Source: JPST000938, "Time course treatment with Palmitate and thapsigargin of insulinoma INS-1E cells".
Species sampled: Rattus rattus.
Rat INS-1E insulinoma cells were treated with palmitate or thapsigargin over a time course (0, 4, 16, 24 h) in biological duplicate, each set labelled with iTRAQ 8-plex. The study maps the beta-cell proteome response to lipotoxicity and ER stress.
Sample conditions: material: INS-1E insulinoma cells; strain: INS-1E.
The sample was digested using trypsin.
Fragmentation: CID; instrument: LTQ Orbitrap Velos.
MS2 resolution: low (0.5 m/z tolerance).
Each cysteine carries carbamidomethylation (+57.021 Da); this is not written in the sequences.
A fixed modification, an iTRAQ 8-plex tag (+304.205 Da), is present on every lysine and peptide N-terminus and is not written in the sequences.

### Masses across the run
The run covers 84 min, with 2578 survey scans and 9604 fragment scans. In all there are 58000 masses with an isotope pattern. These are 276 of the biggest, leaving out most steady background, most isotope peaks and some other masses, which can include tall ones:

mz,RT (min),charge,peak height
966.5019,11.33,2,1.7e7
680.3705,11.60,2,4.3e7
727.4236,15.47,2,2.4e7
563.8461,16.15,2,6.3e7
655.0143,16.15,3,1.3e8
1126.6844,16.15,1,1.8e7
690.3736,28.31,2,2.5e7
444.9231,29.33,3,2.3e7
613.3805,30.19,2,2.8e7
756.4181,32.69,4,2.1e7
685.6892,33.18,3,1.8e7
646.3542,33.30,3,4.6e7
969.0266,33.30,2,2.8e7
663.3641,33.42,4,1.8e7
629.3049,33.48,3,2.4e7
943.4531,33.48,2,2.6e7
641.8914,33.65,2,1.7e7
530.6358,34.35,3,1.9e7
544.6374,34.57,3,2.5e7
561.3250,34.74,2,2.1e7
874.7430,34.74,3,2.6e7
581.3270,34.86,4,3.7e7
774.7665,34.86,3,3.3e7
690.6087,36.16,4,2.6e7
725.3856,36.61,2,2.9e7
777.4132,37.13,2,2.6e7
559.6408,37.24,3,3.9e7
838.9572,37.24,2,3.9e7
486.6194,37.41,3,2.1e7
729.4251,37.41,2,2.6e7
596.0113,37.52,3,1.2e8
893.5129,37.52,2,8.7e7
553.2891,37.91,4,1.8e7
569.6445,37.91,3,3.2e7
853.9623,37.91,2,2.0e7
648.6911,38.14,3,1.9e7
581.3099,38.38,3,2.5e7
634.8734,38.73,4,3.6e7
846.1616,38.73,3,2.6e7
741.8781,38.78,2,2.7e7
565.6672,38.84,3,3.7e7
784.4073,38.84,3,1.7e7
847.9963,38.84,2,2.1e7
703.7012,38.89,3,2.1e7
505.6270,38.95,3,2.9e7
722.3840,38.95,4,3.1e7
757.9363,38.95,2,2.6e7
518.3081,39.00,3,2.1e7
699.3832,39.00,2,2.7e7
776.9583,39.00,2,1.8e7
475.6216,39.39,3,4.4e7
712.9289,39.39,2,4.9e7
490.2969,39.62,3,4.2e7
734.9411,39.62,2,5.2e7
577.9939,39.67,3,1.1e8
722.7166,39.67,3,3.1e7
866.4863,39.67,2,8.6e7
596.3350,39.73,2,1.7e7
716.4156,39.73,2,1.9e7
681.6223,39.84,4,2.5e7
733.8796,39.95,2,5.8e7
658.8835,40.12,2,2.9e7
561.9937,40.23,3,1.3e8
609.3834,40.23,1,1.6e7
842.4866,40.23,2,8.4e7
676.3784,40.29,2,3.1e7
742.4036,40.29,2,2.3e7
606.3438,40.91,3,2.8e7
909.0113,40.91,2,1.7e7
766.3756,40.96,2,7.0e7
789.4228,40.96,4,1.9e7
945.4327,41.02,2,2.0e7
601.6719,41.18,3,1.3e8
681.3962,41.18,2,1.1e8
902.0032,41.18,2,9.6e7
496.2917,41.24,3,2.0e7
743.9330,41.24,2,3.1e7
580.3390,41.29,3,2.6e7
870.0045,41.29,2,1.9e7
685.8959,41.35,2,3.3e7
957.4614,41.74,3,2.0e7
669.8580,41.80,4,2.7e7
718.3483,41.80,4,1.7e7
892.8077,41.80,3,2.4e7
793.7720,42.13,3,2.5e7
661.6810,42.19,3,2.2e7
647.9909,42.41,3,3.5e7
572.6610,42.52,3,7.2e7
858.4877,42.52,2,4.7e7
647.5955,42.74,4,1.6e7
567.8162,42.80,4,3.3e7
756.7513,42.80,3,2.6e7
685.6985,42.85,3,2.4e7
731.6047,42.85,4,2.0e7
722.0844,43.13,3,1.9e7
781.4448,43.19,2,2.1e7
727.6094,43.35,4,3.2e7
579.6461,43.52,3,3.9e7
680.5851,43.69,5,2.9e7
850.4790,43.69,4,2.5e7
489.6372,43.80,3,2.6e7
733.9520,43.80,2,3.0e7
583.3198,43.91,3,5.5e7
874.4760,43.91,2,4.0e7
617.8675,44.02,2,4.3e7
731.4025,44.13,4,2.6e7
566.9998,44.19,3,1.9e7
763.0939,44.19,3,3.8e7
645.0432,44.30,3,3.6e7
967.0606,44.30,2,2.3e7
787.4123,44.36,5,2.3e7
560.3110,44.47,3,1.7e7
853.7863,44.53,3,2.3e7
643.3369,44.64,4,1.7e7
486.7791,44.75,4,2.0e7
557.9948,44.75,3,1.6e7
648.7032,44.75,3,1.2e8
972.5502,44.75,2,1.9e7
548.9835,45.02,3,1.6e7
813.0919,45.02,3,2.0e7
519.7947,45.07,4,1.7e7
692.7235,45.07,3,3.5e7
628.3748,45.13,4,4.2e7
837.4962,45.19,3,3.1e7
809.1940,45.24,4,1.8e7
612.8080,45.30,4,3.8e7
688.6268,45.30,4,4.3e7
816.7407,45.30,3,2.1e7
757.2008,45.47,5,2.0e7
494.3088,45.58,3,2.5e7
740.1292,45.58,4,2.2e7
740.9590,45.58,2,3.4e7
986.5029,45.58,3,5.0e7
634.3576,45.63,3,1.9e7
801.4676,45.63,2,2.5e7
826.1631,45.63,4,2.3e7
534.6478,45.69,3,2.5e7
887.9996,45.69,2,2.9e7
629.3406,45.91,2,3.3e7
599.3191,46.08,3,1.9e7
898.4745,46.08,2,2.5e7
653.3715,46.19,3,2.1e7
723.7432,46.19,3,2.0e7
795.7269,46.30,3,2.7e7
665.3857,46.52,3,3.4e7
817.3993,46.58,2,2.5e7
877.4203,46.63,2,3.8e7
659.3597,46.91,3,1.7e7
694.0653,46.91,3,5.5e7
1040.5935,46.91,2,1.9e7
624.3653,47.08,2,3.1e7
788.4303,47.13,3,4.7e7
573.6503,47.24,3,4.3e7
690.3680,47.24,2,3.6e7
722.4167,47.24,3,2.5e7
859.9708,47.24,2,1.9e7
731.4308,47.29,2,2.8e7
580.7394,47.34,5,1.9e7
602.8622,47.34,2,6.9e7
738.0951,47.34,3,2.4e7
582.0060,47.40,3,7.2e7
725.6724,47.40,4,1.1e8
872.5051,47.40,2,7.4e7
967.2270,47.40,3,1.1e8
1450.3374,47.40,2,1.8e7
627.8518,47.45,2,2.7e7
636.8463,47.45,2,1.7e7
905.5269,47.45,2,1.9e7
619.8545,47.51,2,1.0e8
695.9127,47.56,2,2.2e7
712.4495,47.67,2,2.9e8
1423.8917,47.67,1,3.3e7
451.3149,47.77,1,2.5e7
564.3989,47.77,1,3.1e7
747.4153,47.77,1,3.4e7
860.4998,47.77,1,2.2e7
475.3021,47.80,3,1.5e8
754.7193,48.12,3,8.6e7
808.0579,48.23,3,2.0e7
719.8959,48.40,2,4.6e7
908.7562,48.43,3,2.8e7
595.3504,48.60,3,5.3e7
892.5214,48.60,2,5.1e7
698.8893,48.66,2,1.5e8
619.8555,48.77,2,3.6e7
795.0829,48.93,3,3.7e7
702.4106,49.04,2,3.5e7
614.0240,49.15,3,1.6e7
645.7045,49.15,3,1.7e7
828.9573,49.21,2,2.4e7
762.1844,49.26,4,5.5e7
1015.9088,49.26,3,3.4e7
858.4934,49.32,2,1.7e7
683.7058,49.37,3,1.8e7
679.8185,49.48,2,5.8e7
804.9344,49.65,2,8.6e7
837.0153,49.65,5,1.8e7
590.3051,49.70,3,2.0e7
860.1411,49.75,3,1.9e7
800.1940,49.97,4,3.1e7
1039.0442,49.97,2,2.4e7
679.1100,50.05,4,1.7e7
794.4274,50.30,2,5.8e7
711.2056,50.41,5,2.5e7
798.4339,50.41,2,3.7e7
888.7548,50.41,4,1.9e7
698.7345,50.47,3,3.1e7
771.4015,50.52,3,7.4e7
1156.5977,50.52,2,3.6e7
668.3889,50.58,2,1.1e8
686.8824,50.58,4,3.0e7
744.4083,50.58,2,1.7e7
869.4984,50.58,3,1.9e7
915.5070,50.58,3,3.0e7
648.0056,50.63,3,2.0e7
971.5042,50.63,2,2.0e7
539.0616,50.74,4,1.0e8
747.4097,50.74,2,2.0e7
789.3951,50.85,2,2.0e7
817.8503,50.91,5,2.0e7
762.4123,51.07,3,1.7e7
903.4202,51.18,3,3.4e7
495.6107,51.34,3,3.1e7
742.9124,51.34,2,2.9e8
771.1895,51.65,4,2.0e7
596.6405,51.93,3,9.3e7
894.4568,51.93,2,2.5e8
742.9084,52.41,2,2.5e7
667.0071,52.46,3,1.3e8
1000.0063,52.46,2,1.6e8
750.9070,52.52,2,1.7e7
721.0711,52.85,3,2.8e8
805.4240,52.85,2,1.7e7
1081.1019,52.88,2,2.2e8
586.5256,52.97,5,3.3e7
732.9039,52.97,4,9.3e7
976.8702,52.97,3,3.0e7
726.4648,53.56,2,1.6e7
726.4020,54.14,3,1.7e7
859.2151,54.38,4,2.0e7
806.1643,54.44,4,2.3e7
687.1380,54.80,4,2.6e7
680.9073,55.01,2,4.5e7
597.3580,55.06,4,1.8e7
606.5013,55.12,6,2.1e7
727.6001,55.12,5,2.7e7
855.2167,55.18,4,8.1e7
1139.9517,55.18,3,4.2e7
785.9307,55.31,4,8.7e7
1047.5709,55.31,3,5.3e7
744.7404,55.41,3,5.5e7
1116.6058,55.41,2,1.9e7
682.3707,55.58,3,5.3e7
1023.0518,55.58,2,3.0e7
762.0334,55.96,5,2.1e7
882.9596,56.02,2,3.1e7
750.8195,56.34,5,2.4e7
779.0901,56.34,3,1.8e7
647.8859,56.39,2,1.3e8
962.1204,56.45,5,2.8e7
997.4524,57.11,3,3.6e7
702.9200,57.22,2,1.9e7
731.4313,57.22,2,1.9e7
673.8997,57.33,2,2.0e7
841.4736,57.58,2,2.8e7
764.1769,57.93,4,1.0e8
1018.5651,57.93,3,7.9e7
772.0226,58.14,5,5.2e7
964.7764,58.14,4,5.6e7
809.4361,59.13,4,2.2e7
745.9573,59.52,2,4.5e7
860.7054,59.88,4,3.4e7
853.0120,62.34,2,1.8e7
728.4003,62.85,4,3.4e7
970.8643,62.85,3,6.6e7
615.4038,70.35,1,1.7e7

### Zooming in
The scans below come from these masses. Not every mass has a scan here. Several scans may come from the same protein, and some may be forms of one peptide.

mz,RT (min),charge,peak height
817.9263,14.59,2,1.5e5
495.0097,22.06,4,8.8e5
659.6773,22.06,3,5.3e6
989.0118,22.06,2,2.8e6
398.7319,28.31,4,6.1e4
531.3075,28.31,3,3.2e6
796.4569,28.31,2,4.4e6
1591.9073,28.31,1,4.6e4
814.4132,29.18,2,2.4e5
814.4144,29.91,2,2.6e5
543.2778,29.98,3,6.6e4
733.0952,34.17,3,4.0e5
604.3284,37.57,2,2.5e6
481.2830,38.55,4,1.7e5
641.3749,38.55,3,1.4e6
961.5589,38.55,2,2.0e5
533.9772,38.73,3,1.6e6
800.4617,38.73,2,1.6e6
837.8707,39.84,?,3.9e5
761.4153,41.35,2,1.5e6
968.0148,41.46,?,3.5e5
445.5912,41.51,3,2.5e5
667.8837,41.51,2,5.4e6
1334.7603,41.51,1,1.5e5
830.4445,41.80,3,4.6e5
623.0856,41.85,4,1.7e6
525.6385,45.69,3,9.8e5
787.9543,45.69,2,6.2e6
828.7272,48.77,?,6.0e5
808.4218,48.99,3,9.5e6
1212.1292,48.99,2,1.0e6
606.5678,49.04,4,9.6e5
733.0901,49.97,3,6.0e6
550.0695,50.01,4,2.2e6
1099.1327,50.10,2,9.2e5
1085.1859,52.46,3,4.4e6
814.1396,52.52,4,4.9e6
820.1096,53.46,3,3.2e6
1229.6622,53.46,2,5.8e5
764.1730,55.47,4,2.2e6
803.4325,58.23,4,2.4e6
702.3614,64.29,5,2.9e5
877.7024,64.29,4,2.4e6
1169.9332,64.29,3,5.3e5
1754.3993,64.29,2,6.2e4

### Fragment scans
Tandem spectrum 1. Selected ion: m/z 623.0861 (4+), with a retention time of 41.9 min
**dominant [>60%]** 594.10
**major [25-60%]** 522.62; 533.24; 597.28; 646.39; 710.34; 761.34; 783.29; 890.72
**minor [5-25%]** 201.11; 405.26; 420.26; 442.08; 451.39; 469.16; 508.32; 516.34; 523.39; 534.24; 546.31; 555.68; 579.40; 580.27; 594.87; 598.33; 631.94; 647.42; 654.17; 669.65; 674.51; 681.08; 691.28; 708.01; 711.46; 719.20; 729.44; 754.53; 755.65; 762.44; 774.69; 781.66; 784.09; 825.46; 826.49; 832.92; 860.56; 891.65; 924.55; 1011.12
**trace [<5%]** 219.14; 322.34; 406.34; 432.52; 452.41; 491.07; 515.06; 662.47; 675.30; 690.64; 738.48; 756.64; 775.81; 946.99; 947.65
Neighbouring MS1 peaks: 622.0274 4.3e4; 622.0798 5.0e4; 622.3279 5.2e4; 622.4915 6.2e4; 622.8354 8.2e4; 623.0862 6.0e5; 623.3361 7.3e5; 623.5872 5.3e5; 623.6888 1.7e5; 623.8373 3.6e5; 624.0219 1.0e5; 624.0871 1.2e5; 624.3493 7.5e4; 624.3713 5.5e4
Candidate: DKERGEIEVDIQFM(+15.99)R (99%)
From: Rab11 family-interacting protein 1 (Rab11fip1, Q3B7T9, Rattus norvegicus)
Annotated peaks: 420.26 (b1) | 469.16 (y3) | 555.68 (b9+++) | 594.10 (b10+++) | 597.28 (y4) | 598.33 (y4 isotope) | 631.94 (b11+++) | 662.47 (b6++) | 674.51 (b12+++) | 710.34 (y5) | 711.46 (y5 isotope) | 783.29 (b8++) | 825.46 (y6) | 826.49 (y6 isotope) | 832.92 (b9++) | 890.72 (b10++) | 924.55 (y7) | 946.99 (b11++) | 1011.12 (b12++)

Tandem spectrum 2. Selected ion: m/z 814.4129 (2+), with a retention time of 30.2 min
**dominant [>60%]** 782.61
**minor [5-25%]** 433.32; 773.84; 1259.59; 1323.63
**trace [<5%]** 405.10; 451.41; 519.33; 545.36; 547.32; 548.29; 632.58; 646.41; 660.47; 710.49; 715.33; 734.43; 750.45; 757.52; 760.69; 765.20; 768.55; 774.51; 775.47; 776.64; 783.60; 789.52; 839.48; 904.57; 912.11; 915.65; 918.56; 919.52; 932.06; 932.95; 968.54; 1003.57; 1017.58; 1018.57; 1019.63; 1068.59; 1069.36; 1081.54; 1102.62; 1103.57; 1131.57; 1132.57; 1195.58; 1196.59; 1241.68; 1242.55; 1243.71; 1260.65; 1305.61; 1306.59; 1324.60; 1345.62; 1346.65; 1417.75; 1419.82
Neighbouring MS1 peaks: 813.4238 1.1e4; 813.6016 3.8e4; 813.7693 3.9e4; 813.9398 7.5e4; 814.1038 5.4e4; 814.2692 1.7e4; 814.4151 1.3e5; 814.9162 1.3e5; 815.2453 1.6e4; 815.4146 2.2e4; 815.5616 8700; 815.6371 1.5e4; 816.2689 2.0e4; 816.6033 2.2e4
Candidate: QNLEETM(+15.99)SSLR (90%)
From: Neuron navigator 2 (Nav2, A0ABK0KW69, Rattus norvegicus)
Annotated peaks: 433.32 (b1) | 519.33 (a2) | 547.32 (b2) | 660.47 (b3) | 710.49 (y6) | 789.52 (b4) | 918.56 (b5) | 919.52 (b5 isotope) | 968.54 (y8) | 1195.58 (y10) | 1196.59 (y10 isotope) | 1323.63 (b9-NH3) | 1324.60 (b9-NH3 isotope)

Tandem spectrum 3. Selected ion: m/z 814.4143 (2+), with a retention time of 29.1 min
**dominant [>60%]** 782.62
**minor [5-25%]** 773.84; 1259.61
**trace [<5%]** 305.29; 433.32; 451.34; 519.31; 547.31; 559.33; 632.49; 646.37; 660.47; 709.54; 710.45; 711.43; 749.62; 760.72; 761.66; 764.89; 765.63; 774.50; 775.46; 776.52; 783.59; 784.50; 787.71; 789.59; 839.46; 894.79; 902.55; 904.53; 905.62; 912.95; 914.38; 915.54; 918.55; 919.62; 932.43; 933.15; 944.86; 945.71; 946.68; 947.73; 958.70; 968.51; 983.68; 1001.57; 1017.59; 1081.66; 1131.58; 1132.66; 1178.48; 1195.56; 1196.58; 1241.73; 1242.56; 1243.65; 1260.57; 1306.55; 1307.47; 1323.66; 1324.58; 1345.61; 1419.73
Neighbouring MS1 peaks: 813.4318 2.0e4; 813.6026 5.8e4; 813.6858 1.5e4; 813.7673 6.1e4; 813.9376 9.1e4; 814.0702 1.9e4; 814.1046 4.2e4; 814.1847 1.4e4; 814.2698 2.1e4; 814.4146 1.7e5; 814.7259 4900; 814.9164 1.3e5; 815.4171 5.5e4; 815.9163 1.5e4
Same precursor as scan 2. The peaks in common include that scan's b1, b2, b3, b4, b5, y6, y8 and y10.
Candidate: QNLEETM(+15.99)SSLR (90%)
From: Neuron navigator 2 (Nav2, A0ABK0KW69, Rattus norvegicus)
Annotated peaks: 433.32 (b1) | 547.31 (b2) | 660.47 (b3) | 710.45 (y6) | 711.43 (y6 isotope) | 789.59 (b4) | 839.46 (y7) | 918.55 (b5) | 919.62 (b5 isotope) | 968.51 (y8) | 1081.66 (y9) | 1195.56 (y10) | 1196.58 (y10 isotope) | 1323.66 (b9-NH3) | 1324.58 (b9-NH3 isotope)

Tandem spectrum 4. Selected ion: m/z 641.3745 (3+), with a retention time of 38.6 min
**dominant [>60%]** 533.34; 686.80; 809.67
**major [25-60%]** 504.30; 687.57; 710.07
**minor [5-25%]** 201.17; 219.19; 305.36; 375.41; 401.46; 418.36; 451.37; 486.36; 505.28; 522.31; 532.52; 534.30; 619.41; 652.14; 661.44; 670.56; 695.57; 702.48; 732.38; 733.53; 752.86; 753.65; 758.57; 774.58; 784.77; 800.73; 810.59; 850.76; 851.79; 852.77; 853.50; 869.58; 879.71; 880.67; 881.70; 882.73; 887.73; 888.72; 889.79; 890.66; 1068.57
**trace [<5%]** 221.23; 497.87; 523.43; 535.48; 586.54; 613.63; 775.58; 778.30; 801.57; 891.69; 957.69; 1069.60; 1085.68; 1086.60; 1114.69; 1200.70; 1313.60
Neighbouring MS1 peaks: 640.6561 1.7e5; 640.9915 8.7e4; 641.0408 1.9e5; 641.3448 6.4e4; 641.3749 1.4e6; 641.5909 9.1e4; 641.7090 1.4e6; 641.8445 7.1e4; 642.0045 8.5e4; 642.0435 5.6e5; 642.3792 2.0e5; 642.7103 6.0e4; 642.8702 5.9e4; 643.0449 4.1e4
Candidate: LDQPKLDEVTR (99%)
From: RNA-binding protein 15 (Rbm15, M0R3Z8, Rattus norvegicus)
Annotated peaks: 375.41 (y3) | 418.36 (b1) | 486.36 (y4-H2O) | 504.30 (y4) | 505.28 (y4 isotope) | 533.34 (b2) | 534.30 (b2 isotope) | 619.41 (y5) | 661.44 (b3) | 695.57 (y9++) | 710.07 (b7++) | 732.38 (y6) | 733.53 (y6 isotope) | 752.86 (y10++) | 758.57 (b4) | 774.58 (b8++)

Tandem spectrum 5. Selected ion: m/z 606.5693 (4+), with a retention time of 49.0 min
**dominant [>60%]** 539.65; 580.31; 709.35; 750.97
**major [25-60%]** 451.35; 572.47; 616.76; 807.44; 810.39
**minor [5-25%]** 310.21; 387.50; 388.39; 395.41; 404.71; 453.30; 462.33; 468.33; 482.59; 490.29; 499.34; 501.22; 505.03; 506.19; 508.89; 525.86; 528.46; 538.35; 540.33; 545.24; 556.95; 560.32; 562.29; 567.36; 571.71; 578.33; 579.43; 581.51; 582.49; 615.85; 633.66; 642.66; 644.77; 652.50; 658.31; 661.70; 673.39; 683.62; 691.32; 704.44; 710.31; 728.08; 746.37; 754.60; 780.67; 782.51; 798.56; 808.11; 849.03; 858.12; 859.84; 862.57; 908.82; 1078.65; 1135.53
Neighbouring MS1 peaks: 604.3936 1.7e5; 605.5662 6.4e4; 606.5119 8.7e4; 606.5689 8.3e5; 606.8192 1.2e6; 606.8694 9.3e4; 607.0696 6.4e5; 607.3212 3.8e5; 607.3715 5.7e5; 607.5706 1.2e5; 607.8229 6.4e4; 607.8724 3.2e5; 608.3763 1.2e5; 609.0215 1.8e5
Candidate: SRLFVGNLPPDITEEEM(+15.99)R (99%)
From: Non-POU domain-containing octamer-binding protein (Nono, Q5FVM4, Rattus norvegicus)
Annotated peaks: 404.71 (b4++) | 451.35 (y3) | 462.33 (y7++) | 539.65 (b7++) | 562.29 (y4-H2O) | 580.31 (y4) | 616.76 (y10++) | 673.39 (y11++) | 691.32 (y5-H2O) | 709.35 (y5) | 710.31 (y5 isotope) | 750.97 (b11++) | 798.56 (b12-H2O++) | 807.44 (b12++) | 810.39 (y6) | 849.03 (b13-H2O++) | 858.12 (b13++) | 1078.65 (b7) | 1135.53 (y9)

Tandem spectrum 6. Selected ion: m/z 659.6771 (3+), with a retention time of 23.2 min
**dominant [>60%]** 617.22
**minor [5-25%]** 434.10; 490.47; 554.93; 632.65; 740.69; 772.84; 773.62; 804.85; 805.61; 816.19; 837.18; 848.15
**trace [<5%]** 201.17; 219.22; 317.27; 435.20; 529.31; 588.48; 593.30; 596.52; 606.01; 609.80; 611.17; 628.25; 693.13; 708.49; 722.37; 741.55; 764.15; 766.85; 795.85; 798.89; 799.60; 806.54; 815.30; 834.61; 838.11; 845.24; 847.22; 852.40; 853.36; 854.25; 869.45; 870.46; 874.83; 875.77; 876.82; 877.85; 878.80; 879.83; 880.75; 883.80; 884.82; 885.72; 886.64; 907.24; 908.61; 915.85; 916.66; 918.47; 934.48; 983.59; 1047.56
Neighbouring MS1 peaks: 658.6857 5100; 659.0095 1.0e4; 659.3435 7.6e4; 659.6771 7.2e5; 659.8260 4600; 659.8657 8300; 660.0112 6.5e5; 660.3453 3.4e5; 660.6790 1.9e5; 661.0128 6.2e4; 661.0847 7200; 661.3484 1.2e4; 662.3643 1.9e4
Candidate: EKLEM(+15.99)EM(+15.99)EAAR (99%)
From: Non-POU domain-containing octamer-binding protein (Nono, Q5FVM4, Rattus norvegicus)
Annotated peaks: 317.27 (y3) | 434.10 (b1 or b2++) | 554.93 (b4++) | 593.30 (y5) | 693.13 (b6++) | 722.37 (y6) | 772.84 (y10++) | 869.45 (y7)

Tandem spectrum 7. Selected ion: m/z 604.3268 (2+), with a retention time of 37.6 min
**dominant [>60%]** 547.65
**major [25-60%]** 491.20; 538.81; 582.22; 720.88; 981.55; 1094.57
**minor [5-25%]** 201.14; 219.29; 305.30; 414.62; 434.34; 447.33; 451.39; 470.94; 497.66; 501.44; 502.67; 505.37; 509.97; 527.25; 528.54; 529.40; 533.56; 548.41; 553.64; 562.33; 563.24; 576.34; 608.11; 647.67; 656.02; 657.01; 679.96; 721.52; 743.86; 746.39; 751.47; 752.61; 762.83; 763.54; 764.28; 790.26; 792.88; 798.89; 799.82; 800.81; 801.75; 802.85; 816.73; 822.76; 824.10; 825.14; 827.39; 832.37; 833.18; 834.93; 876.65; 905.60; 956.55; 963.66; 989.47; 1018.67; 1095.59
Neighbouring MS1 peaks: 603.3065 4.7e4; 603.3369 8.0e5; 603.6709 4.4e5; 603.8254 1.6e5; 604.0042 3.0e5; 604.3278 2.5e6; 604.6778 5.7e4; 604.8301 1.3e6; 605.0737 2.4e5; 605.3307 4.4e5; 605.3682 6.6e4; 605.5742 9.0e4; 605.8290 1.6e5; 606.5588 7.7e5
Candidate: unidentified

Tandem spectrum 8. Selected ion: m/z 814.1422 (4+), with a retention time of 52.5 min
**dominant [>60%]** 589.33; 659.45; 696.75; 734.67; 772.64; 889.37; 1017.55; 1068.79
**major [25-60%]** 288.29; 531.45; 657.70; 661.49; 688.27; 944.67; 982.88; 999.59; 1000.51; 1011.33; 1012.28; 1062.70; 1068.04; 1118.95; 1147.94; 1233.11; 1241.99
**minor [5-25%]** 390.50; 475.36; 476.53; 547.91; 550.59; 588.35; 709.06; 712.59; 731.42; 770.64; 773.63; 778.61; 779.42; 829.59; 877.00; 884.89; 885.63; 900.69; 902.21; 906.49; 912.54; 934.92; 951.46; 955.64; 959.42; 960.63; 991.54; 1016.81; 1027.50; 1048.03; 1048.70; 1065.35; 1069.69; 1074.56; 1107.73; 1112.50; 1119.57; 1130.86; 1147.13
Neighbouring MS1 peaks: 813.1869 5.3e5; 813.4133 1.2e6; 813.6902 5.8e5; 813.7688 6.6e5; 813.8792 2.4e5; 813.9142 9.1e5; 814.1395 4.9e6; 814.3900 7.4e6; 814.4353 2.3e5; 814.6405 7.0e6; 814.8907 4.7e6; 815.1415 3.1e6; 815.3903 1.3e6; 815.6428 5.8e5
Candidate: GLLALGDYM(+15.99)NVQCHACIGGTNVGEDIR (99%)
From: Eukaryotic initiation factor 4A-III (Eif4a3, Q3B8Q2, Rattus norvegicus)
Annotated peaks: 288.29 (y2) | 475.36 (b2) | 588.35 (b3) | 589.33 (y5) | 659.45 (b4) | 688.27 (y6) | 772.64 (b5) | 773.63 (b5 isotope) | 829.59 (b6) | 944.67 (b7) | 982.88 (b15++) | 991.54 (y18-H2O++) | 1017.55 (y10) | 1062.70 (b16++) | 1107.73 (b8) | 1118.95 (b17++) | 1147.94 (b18++) | 1241.99 (y22++)

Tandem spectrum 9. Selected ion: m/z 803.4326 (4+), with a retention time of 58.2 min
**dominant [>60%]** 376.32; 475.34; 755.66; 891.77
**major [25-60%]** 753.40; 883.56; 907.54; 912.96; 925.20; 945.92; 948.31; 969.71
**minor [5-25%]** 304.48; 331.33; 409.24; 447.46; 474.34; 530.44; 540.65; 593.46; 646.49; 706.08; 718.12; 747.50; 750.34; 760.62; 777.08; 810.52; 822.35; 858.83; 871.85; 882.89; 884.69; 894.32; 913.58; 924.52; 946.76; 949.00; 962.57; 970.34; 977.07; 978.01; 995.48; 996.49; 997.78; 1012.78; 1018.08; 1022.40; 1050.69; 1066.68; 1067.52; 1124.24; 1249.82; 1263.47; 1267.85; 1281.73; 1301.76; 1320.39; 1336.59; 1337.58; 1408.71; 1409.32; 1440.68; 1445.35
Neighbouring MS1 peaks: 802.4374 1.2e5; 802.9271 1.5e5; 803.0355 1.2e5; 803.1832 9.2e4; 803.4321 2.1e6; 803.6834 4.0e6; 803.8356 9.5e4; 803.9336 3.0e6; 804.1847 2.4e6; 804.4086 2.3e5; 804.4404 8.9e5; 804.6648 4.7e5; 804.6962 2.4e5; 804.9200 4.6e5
Candidate: AVPPVDIVFERDM(+15.99)LTQTYELIERR (99%)
From: General transcription factor 3C polypeptide 1 (Gtf3c1, Q63505, Rattus norvegicus)
Annotated peaks: 331.33 (y2) | 376.32 (b1) | 447.46 (a2) | 475.34 (b2) | 540.65 (y8++) | 750.34 (b5-H2O) | 777.08 (y18+++) | 822.35 (b12++) | 883.56 (b6) | 884.69 (b6 isotope) | 912.96 (y22+++) | 945.92 (y23+++) | 1066.68 (b16++) | 1263.47 (b19++) | 1320.39 (y21++) | 1409.32 (y23-H2O++) | 1440.68 (b22++)

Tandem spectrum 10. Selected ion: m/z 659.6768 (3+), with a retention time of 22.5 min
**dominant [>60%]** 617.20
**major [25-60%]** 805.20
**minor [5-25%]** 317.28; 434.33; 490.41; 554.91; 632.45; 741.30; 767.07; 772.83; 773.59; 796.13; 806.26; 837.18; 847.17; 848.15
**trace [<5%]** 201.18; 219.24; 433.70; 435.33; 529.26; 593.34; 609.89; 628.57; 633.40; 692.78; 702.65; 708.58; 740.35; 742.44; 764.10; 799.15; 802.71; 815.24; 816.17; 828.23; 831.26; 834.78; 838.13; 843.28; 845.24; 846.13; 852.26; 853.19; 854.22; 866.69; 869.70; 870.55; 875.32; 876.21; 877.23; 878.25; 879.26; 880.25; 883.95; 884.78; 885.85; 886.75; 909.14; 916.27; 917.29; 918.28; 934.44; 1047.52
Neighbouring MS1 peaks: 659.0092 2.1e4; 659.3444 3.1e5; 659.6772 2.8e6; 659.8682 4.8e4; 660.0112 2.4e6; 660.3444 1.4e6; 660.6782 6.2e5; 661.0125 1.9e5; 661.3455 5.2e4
The same precursor as scan 6. Recurring here: that scan's b4++, y3, y5 and y10++.
Candidate: EKLEM(+15.99)EM(+15.99)EAAR (99%)
From: Non-POU domain-containing octamer-binding protein (Nono, Q5FVM4, Rattus norvegicus)
Annotated peaks: 317.28 (y3) | 434.33 (b1) | 435.33 (b1 isotope) | 490.41 (b3++) | 554.91 (b4++) | 593.34 (y5) | 628.57 (b5++) | 772.83 (y10++) | 866.69 (b2)

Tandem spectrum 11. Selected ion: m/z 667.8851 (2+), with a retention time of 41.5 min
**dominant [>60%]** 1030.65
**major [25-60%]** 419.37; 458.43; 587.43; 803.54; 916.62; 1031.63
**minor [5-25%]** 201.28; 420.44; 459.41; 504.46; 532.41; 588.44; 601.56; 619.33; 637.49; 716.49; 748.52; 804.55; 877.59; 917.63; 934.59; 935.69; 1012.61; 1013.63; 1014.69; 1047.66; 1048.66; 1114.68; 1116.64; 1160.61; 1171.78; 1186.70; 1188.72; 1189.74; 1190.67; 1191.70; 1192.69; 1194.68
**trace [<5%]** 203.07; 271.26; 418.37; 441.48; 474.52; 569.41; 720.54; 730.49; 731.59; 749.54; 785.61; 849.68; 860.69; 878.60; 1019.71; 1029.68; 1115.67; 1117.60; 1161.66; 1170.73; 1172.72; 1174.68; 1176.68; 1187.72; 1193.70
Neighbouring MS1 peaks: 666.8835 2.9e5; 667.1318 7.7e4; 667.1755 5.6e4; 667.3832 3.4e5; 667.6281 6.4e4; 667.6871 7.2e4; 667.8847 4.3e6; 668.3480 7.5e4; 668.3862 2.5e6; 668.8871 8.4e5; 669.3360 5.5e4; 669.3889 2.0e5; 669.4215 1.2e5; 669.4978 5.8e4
Candidate: NLSEEGLLR (90%)
From: General transcription factor 3C polypeptide 1 (Gtf3c1, Q63505, Rattus norvegicus)
Annotated peaks: 271.26 (y2-NH3) | 419.37 (b1) | 420.44 (b1 isotope) | 458.43 (y4) | 459.41 (y4 isotope) | 504.46 (a2) | 532.41 (b2) | 569.41 (y5-H2O) | 587.43 (y5) | 588.44 (y5 isotope) | 601.56 (b3-H2O) | 619.33 (b3) | 716.49 (y6) | 720.54 (a4) | 730.49 (b4-H2O) | 748.52 (b4) | 749.54 (b4 isotope) | 785.61 (y7-H2O) | 803.54 (y7) | 804.55 (y7 isotope) | 877.59 (b5) | 878.60 (b5 isotope) | 916.62 (y8) | 917.63 (y8 isotope) | 934.59 (b6) | 935.69 (b6 isotope) | 1019.71 (a7) | 1029.68 (b7-H2O) | 1030.65 (b7-NH3) | 1031.63 (b7-NH3 isotope) | 1047.66 (b7) | 1048.66 (b7 isotope) | 1160.61 (b8) | 1161.66 (b8 isotope)

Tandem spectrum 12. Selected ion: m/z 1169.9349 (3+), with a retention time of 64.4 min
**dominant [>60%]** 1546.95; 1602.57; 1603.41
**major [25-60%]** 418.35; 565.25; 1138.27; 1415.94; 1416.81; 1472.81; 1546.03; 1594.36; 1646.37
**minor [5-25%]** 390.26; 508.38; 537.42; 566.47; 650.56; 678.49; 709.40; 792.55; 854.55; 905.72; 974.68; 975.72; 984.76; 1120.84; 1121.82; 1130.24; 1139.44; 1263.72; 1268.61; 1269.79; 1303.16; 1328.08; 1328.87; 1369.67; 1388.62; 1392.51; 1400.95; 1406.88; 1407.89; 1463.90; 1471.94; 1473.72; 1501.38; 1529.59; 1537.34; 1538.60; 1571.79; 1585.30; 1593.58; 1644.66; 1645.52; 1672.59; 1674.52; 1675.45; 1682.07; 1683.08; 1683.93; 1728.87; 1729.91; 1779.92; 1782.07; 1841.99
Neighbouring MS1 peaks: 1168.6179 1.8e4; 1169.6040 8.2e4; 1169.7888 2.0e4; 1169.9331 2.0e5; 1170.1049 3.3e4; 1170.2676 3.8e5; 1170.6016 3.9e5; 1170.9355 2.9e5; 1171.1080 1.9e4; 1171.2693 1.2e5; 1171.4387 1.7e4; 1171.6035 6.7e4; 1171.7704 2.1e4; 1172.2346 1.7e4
Candidate: LFIGGLSFETTEESLRNYYEQW(+31.99)GK (90%)
From: Heterogeneous nuclear ribonucleoproteins A2/B1 (Hnrnpa2b1, A7VJC2, Rattus norvegicus)
Annotated peaks: 390.26 (a1) | 418.35 (b1) | 508.38 (y2) | 537.42 (a2) | 650.56 (a3) | 678.49 (b3) | 709.40 (y3-NH3) | 792.55 (b5) | 854.55 (y4) | 905.72 (b6) | 974.68 (b7-H2O) | 975.72 (b7-H2O isotope) | 1120.84 (y15++) | 1268.61 (b9) | 1328.08 (b20++) | 1369.67 (b10) | 1415.94 (y21++) | 1529.59 (b23++) | 1546.03 (y23++) | 1728.87 (b13) | 1779.92 (y11)

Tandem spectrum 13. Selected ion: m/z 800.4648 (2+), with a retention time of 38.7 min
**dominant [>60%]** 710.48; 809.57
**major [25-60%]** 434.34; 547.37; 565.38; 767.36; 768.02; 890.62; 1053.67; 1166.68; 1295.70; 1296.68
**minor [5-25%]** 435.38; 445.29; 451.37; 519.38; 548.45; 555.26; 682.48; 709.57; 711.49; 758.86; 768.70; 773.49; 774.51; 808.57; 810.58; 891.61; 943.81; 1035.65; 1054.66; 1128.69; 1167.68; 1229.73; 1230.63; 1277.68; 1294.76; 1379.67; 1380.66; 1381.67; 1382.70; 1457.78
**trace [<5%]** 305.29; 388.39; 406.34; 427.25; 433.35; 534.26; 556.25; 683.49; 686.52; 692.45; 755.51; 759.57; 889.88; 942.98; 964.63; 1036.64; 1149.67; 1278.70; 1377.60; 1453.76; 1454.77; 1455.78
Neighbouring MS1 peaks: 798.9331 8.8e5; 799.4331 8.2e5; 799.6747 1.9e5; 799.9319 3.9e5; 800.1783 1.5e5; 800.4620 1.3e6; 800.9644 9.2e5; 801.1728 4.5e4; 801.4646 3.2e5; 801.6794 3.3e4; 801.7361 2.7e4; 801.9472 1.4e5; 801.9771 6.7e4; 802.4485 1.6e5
Candidate: ELYVPENK (99%)
From: Bifunctional 3'-phosphoadenosine 5'-phosphosulfate synthase 1 (Papss1, A0A0G2K0L0, Rattus norvegicus)
Annotated peaks: 406.34 (a1) | 433.35 (y1-H2O) | 434.34 (b1) | 435.38 (b1 isotope) | 451.37 (y1) | 519.38 (a2) | 547.37 (b2) | 565.38 (y2) | 682.48 (a3) | 692.45 (b3-H2O) | 710.48 (b3) | 711.49 (b3 isotope) | 773.49 (y4-H2O) | 774.51 (y4-NH3) | 809.57 (b4) | 810.58 (b4 isotope) | 890.62 (y5) | 891.61 (y5 isotope) | 1035.65 (b6) | 1053.67 (y6) | 1054.66 (y6 isotope) | 1149.67 (b7) | 1166.68 (y7) | 1167.68 (y7 isotope)

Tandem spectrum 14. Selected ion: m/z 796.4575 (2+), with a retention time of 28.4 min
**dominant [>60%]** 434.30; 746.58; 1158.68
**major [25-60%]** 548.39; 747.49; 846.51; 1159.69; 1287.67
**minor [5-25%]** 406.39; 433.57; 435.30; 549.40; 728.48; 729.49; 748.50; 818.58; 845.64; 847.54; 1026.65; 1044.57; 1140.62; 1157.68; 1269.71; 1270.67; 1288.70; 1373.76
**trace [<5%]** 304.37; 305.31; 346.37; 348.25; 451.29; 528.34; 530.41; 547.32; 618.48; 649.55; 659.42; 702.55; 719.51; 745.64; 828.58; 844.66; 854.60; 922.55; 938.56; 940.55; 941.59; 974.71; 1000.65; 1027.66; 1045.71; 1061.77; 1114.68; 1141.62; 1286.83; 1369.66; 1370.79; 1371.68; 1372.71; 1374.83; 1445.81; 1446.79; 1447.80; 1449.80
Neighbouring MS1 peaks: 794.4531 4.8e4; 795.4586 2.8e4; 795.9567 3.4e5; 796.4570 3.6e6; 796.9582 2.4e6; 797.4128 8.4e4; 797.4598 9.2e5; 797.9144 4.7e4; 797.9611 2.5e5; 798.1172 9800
Candidate: EPSEVPTPK (99%)
From: High mobility group protein HMG-I/HMG-Y (Hmga1, Q8K585, Rattus norvegicus)
Annotated peaks: 406.39 (a1) | 434.30 (b1) | 435.30 (b1 isotope) | 451.29 (y1) | 530.41 (y2-H2O) | 548.39 (y2) | 549.40 (y2 isotope) | 618.48 (b3) | 649.55 (y3) | 719.51 (a4) | 728.48 (y4-H2O) | 746.58 (y4) | 818.58 (a5) | 845.64 (y5) | 846.51 (b5) | 847.54 (b5 isotope) | 974.71 (y6) | 1026.65 (b7-H2O) | 1027.66 (b7-H2O isotope) | 1044.57 (b7) | 1045.71 (b7 isotope) | 1061.77 (y7) | 1140.62 (y8-H2O) | 1158.68 (y8) | 1159.69 (y8 isotope)

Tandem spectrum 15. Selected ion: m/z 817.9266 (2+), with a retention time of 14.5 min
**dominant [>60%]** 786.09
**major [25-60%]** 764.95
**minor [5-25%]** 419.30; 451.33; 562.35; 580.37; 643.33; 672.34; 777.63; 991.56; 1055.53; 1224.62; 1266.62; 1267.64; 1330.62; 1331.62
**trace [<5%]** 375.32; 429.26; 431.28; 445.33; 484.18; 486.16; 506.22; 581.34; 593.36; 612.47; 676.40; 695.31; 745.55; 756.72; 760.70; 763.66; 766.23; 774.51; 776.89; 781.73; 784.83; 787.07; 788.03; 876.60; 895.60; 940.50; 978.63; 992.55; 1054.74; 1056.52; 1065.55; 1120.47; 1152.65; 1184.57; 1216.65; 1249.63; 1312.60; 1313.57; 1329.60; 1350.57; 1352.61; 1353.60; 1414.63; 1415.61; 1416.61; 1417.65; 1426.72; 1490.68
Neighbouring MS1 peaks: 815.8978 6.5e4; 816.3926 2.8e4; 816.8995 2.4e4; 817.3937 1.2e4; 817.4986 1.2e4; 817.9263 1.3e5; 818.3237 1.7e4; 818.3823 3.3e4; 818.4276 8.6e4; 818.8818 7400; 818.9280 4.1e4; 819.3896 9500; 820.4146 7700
Candidate: NSSM(+15.99)SLDEK (90%)
From: Neuron navigator 2 (Nav2, A0ABK0KW69, Rattus norvegicus)
Annotated peaks: 419.30 (b1) | 451.33 (y1) | 506.22 (b2) | 562.35 (y2-H2O) | 580.37 (y2) | 581.34 (y2 isotope) | 593.36 (b3) | 695.31 (y3) | 895.60 (y5) | 940.50 (b6) | 1055.53 (b7) | 1056.52 (b7 isotope) | 1184.57 (b8) | 1216.65 (y8)

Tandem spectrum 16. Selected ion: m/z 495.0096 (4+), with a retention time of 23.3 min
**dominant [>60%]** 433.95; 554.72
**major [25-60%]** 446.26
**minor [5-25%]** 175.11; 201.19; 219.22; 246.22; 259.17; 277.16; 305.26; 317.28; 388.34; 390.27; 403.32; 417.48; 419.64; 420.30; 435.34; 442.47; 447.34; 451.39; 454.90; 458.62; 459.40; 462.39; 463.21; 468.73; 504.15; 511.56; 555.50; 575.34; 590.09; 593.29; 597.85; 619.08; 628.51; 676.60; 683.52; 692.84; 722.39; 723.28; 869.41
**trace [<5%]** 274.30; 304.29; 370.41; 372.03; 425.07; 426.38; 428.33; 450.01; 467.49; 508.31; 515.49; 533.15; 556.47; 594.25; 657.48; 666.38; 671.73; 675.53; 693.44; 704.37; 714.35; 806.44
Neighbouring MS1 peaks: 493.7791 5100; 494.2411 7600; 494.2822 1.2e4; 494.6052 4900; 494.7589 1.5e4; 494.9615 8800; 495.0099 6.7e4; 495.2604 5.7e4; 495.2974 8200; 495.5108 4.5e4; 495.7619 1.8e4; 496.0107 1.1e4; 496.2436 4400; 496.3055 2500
Same neutral mass as scan 6, at another charge and at about the same time. Recurring here: scan 6's b4++, b6++, y3, y5, y6 and y7.
Candidate: EKLEM(+15.99)EM(+15.99)EAAR (99%)
From: Non-POU domain-containing octamer-binding protein (Nono, Q5FVM4, Rattus norvegicus)
Annotated peaks: 175.11 (y1) | 246.22 (y2) | 317.28 (y3) | 433.95 (b2++) | 435.34 (y7++) | 446.26 (y4) | 447.34 (y4 isotope) | 554.72 (b4++) | 593.29 (y5) | 594.25 (y5 isotope) | 628.51 (b5++) | 692.84 (b6++) | 722.39 (y6) | 723.28 (y6 isotope) | 869.41 (y7)

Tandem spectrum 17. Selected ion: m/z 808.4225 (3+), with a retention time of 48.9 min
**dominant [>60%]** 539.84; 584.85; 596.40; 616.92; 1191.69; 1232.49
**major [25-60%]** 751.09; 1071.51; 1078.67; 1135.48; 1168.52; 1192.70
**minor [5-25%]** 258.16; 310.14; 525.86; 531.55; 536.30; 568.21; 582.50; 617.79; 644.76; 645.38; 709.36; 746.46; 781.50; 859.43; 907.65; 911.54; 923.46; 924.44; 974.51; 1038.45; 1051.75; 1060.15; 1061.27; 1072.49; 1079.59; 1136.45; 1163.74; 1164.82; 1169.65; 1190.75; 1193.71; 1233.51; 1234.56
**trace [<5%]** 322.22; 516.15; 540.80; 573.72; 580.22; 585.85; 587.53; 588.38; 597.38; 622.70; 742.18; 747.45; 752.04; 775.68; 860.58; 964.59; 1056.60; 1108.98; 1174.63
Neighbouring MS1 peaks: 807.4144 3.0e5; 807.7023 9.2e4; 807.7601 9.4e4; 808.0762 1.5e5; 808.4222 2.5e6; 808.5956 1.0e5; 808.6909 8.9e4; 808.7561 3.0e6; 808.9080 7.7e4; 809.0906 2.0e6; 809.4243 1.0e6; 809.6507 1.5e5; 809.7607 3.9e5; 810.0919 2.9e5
The same neutral mass as scan 5, in a different charge state and at about the same time. The peaks in common include that scan's b7, b7++, b11++, y4, y5, y9 and y10++.
Candidate: SRLFVGNLPPDITEEEM(+15.99)R (99%)
From: Non-POU domain-containing octamer-binding protein (Nono, Q5FVM4, Rattus norvegicus)
Annotated peaks: 322.22 (y2) | 539.84 (b7++) | 568.21 (y9++) | 580.22 (y4) | 596.40 (b8++) | 616.92 (y10++) | 644.76 (b9++) | 709.36 (y5) | 751.09 (b11++) | 907.65 (b5) | 923.46 (y7) | 924.44 (y7 isotope) | 964.59 (b6) | 1038.45 (y8) | 1051.75 (b16++) | 1078.67 (b7) | 1079.59 (b7 isotope) | 1135.48 (y9) | 1136.45 (y9 isotope) | 1163.74 (a8) | 1174.63 (b8-NH3) | 1191.69 (b8) | 1192.70 (b8 isotope) | 1232.49 (y10) | 1233.51 (y10 isotope)

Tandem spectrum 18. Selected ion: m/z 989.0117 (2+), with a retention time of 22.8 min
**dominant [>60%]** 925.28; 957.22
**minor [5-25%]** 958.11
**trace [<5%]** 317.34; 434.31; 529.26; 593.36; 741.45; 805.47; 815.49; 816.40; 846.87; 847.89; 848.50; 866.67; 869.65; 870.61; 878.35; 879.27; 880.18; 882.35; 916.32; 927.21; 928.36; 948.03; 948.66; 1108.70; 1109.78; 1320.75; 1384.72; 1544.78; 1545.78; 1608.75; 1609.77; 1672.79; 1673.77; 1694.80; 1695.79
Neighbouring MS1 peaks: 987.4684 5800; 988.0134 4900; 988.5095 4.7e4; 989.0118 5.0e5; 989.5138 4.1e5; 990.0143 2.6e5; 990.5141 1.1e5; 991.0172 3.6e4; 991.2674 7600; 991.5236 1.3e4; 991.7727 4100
Candidate: EKLEM(+15.99)EM(+15.99)EAAR (90%)
From: Non-POU domain-containing octamer-binding protein (Nono, Q5FVM4, Rattus norvegicus)
Annotated peaks: 434.31 (b1) | 1108.70 (b4) | 1109.78 (b4 isotope)

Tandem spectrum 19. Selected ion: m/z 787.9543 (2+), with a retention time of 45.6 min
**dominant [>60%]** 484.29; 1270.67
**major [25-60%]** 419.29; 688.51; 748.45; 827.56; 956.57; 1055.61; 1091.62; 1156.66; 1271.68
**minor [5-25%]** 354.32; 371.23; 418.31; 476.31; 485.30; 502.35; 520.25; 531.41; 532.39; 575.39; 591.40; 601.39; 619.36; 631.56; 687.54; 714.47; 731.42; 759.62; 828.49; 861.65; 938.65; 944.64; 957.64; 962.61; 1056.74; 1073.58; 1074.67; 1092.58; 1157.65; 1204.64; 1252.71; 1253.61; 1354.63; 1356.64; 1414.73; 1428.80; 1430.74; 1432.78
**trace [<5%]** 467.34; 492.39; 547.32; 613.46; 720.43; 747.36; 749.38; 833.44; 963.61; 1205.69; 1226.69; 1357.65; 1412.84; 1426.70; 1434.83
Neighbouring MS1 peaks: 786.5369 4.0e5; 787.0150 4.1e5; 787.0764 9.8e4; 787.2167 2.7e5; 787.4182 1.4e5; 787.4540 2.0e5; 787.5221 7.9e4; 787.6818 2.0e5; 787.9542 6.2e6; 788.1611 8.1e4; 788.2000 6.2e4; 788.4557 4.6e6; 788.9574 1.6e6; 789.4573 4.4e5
Candidate: NTVEITELPVR (99%)
From: DNA topoisomerase 2 (Top2b, A0A8I5Y7L4, Rattus norvegicus)
Annotated peaks: 354.32 (y3-NH3) | 371.23 (y3) | 419.29 (b1) | 467.34 (y4-NH3) | 484.29 (y4) | 485.30 (y4 isotope) | 492.39 (a2) | 502.35 (b2-H2O) | 520.25 (b2) | 591.40 (a3) | 601.39 (b3-H2O) | 613.46 (y5) | 619.36 (b3) | 714.47 (y6) | 720.43 (a4) | 731.42 (b4-NH3) | 748.45 (b4) | 749.38 (b4 isotope) | 827.56 (y7) | 828.49 (y7 isotope) | 833.44 (a5) | 861.65 (b5) | 938.65 (y8-H2O) | 944.64 (b6-H2O) | 956.57 (y8) | 957.64 (y8 isotope) | 962.61 (b6) | 963.61 (b6 isotope) | 1055.61 (y9) | 1056.74 (y9 isotope) | 1073.58 (b7-H2O) | 1091.62 (b7) | 1092.58 (b7 isotope) | 1156.66 (y10) | 1157.65 (y10 isotope) | 1204.64 (b8) | 1205.69 (b8 isotope)

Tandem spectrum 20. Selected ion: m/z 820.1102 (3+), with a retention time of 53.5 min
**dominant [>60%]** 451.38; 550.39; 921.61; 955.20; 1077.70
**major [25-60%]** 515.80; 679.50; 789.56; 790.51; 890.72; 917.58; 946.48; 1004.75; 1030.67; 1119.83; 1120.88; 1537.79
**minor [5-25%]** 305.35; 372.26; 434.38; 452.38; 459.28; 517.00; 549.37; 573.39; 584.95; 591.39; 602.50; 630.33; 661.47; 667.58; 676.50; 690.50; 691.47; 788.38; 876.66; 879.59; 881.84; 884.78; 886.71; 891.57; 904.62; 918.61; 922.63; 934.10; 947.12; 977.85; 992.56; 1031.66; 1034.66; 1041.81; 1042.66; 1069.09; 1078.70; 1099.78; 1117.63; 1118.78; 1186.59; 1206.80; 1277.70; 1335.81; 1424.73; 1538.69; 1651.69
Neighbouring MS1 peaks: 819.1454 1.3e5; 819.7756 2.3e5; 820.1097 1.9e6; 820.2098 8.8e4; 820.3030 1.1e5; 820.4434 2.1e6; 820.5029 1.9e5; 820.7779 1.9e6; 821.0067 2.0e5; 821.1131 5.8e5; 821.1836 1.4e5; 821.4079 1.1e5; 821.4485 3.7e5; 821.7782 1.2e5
Candidate: ENQLQLSCFINQEVK (99%)
From: Ubiquitin carboxyl-terminal hydrolase (Usp14, Q5U2N2, Rattus norvegicus)
Annotated peaks: 434.38 (b1 or y1-NH3) | 451.38 (y1) | 452.38 (y1 isotope) | 459.28 (b5++) | 550.39 (y2) | 591.39 (y7++) | 630.33 (b8-H2O++) | 661.47 (y3-H2O) | 676.50 (b3) | 679.50 (y3) | 789.56 (b4) | 890.72 (b12++) | 904.62 (y5-NH3) | 917.58 (b5) | 918.61 (b5 isotope) | 921.61 (y5) | 922.63 (y5 isotope) | 947.12 (y13-H2O++) | 955.20 (b13++) | 1004.75 (b14++) | 1030.67 (b6) | 1031.66 (b6 isotope) | 1034.66 (y6) | 1099.78 (b7-H2O) | 1117.63 (b7) | 1277.70 (b8) | 1424.73 (b9) | 1537.79 (b10) | 1538.69 (b10 isotope)

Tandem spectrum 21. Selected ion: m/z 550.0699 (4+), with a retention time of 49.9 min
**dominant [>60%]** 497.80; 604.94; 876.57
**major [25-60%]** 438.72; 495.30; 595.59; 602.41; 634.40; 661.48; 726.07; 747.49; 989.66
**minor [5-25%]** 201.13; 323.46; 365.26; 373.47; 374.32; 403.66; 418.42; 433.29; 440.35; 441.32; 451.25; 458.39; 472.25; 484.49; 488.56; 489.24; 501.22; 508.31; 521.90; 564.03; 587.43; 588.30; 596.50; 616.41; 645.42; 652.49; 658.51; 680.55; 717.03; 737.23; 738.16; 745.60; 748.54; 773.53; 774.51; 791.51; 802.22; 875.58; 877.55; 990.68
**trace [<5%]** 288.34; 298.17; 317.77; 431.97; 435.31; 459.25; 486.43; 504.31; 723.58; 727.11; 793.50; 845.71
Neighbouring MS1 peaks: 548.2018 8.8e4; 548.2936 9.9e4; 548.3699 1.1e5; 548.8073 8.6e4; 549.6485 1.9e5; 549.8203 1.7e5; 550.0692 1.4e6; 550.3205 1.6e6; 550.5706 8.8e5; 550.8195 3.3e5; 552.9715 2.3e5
Candidate: IDTIEIITDRQSGK (99%)
From: Heterogeneous nuclear ribonucleoproteins A2/B1 (Hnrnpa2b1, A7VJC2, Rattus norvegicus)
Annotated peaks: 374.32 (b4++) | 403.66 (y8+++) | 418.42 (b1) | 433.29 (y1-H2O) | 440.35 (y5++) | 451.25 (y1) | 495.30 (b6++) | 497.80 (y6++) | 508.31 (y2) | 595.59 (y3) | 596.50 (y3 isotope) | 602.41 (b8++) | 604.94 (y8++) | 616.41 (b3-H2O) | 634.40 (b3) | 652.49 (y9-H2O++) | 661.48 (y9++) | 717.03 (y10-H2O++) | 723.58 (y4) | 726.07 (y10++) | 738.16 (b10++) | 747.49 (b4) | 748.54 (b4 isotope) | 773.53 (y11-H2O++) | 802.22 (b11++) | 845.71 (b12++) | 876.57 (b5) | 877.55 (b5 isotope) | 989.66 (b6) | 990.68 (b6 isotope)

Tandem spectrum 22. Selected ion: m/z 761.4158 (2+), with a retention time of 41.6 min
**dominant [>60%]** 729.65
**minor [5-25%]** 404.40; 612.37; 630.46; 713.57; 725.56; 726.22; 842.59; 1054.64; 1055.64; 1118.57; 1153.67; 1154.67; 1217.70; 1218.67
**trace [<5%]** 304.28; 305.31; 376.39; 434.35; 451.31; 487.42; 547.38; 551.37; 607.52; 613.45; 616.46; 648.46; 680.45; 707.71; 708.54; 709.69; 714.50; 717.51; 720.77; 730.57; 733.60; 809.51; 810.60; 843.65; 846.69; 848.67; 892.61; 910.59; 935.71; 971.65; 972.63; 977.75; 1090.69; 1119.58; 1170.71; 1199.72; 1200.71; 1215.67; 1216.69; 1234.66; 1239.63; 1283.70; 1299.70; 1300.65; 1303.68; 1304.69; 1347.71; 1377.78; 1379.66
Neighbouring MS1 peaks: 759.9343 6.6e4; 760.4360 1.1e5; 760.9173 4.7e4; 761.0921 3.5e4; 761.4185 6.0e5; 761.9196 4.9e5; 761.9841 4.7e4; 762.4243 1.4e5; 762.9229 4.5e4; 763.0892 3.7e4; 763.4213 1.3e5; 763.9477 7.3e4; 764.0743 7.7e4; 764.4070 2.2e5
Candidate: VM(+15.99)EETPNILR (99%)
From: Rab11 family-interacting protein 1 (Rab11fip1, Q3B7T9, Rattus norvegicus)
Annotated peaks: 376.39 (a1) | 404.40 (b1) | 612.37 (y5) | 613.45 (y5 isotope) | 680.45 (b3) | 713.57 (y6) | 714.50 (y6 isotope) | 809.51 (b4) | 810.60 (b4 isotope) | 842.59 (y7) | 843.65 (y7 isotope) | 910.59 (b5) | 971.65 (y8) | 972.63 (y8 isotope) | 1118.57 (y9) | 1119.58 (y9 isotope) | 1217.70 (b8-NH3) | 1218.67 (b8-NH3 isotope)

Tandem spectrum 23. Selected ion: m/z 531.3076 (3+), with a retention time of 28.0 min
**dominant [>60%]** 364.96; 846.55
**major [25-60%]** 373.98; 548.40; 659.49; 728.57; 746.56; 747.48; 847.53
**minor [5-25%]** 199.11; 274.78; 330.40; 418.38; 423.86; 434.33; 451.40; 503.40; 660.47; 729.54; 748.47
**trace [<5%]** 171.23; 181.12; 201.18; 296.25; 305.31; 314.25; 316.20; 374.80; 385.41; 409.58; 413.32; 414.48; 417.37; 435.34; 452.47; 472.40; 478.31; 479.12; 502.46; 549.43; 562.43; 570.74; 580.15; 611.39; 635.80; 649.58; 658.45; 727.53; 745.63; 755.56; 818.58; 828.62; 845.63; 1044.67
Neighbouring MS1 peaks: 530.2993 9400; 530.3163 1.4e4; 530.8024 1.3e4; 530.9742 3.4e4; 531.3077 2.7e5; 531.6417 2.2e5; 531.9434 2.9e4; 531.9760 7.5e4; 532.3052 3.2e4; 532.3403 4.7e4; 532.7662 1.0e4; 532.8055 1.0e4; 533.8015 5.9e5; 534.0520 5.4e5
Same neutral mass as scan 14, at another charge and at about the same time. Recurring here: that scan's b1, b5, b7, y1, y2, y4 and y5.
Candidate: EPSEVPTPK (99%)
From: High mobility group protein HMG-I/HMG-Y (Hmga1, Q8K585, Rattus norvegicus)
Annotated peaks: 274.78 (y2++) | 373.98 (y4++) | 414.48 (y5-H2O++) | 434.33 (b1) | 435.34 (b1 isotope) | 451.40 (y1) | 452.47 (y1 isotope) | 472.40 (b6++) | 503.40 (a2) | 548.40 (y2) | 549.43 (y2 isotope) | 562.43 (b8-H2O++) | 580.15 (y8++) | 728.57 (y4-H2O) | 729.54 (y4-H2O isotope) | 746.56 (y4) | 747.48 (b4) | 748.47 (b4 isotope) | 845.63 (y5) | 846.55 (b5) | 847.53 (b5 isotope) | 1044.67 (b7)

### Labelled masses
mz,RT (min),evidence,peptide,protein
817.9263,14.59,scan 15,NSSM(+15.99)SLDEK,Nav2
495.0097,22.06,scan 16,EKLEM(+15.99)EM(+15.99)EAAR,Nono
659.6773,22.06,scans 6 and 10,EKLEM(+15.99)EM(+15.99)EAAR,Nono
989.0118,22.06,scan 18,EKLEM(+15.99)EM(+15.99)EAAR,Nono
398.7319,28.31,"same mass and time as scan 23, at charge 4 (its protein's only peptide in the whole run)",EPSEVPTPK,Hmga1 (rests on one peptide)
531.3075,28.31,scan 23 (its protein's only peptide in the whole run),EPSEVPTPK,Hmga1 (rests on one peptide)
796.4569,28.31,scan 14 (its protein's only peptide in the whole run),EPSEVPTPK,Hmga1 (rests on one peptide)
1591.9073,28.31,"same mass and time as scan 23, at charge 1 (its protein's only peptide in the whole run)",EPSEVPTPK,Hmga1 (rests on one peptide)
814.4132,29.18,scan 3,QNLEETM(+15.99)SSLR,Nav2
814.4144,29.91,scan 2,QNLEETM(+15.99)SSLR,Nav2
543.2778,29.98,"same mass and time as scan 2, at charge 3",QNLEETM(+15.99)SSLR,Nav2
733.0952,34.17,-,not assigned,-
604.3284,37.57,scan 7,not assigned,-
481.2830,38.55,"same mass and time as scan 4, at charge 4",LDQPKLDEVTR,Rbm15
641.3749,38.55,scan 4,LDQPKLDEVTR,Rbm15
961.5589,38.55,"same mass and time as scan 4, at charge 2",LDQPKLDEVTR,Rbm15
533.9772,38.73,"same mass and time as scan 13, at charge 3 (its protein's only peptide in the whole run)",ELYVPENK,Papss1 (rests on one peptide)
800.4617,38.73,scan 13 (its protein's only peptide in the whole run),ELYVPENK,Papss1 (rests on one peptide)
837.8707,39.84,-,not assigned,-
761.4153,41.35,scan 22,VM(+15.99)EETPNILR,Rab11fip1
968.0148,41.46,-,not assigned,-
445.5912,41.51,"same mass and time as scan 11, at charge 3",NLSEEGLLR,Gtf3c1
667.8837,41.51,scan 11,NLSEEGLLR,Gtf3c1
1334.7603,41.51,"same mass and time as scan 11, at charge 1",NLSEEGLLR,Gtf3c1
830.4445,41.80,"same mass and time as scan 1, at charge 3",DKERGEIEVDIQFM(+15.99)R,Rab11fip1
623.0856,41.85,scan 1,DKERGEIEVDIQFM(+15.99)R,Rab11fip1
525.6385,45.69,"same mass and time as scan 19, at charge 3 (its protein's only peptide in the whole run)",NTVEITELPVR,Top2b (rests on one peptide)
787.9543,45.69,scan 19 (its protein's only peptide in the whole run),NTVEITELPVR,Top2b (rests on one peptide)
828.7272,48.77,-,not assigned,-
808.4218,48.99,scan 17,SRLFVGNLPPDITEEEM(+15.99)R,Nono
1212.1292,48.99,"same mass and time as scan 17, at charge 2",SRLFVGNLPPDITEEEM(+15.99)R,Nono
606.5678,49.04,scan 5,SRLFVGNLPPDITEEEM(+15.99)R,Nono
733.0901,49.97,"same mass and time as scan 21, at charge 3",IDTIEIITDRQSGK,Hnrnpa2b1
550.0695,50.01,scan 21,IDTIEIITDRQSGK,Hnrnpa2b1
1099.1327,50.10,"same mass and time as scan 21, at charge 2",IDTIEIITDRQSGK,Hnrnpa2b1
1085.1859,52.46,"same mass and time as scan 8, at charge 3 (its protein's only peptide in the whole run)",GLLALGDYM(+15.99)NVQCHACIGGTNVGEDIR,Eif4a3 (rests on one peptide)
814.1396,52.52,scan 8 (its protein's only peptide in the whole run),GLLALGDYM(+15.99)NVQCHACIGGTNVGEDIR,Eif4a3 (rests on one peptide)
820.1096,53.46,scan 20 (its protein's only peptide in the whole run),ENQLQLSCFINQEVK,Usp14 (rests on one peptide)
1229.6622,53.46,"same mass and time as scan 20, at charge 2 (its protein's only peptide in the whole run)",ENQLQLSCFINQEVK,Usp14 (rests on one peptide)
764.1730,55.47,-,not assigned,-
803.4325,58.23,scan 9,AVPPVDIVFERDM(+15.99)LTQTYELIERR,Gtf3c1
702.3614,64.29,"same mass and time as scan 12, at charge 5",LFIGGLSFETTEESLRNYYEQW(+31.99)GK,Hnrnpa2b1
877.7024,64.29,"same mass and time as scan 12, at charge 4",LFIGGLSFETTEESLRNYYEQW(+31.99)GK,Hnrnpa2b1
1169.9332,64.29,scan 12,LFIGGLSFETTEESLRNYYEQW(+31.99)GK,Hnrnpa2b1
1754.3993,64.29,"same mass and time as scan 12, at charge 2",LFIGGLSFETTEESLRNYYEQW(+31.99)GK,Hnrnpa2b1

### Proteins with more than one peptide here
- Scans 1 and 22: 2 peptides of Rab11 family-interacting protein 1 (Rab11fip1, Q3B7T9, Rattus norvegicus). These scans cover residues 139-153 and 627-636 of its 648 residues.
- Scans 2, 3 and 15: 2 peptides of Neuron navigator 2 (Nav2, A0ABK0KW69, Rattus norvegicus). These scans cover residues 757-767 and 1605-1613 of its 2451 residues.
- Scans 5, 6, 10, 16, 17 and 18: 2 peptides of Non-POU domain-containing octamer-binding protein (Nono, Q5FVM4, Rattus norvegicus). These scans cover residues 79-96 and 299-309 of its 476 residues.
- Scans 9 and 11: 2 peptides of General transcription factor 3C polypeptide 1 (Gtf3c1, Q63505, Rattus norvegicus). These scans cover residues 359-382 and 664-672 of its 2148 residues.
- Scans 12 and 21: 2 peptides of Heterogeneous nuclear ribonucleoproteins A2/B1 (Hnrnpa2b1, A7VJC2, Rattus norvegicus). These scans cover residues 23-46 and 138-151 of its 353 residues.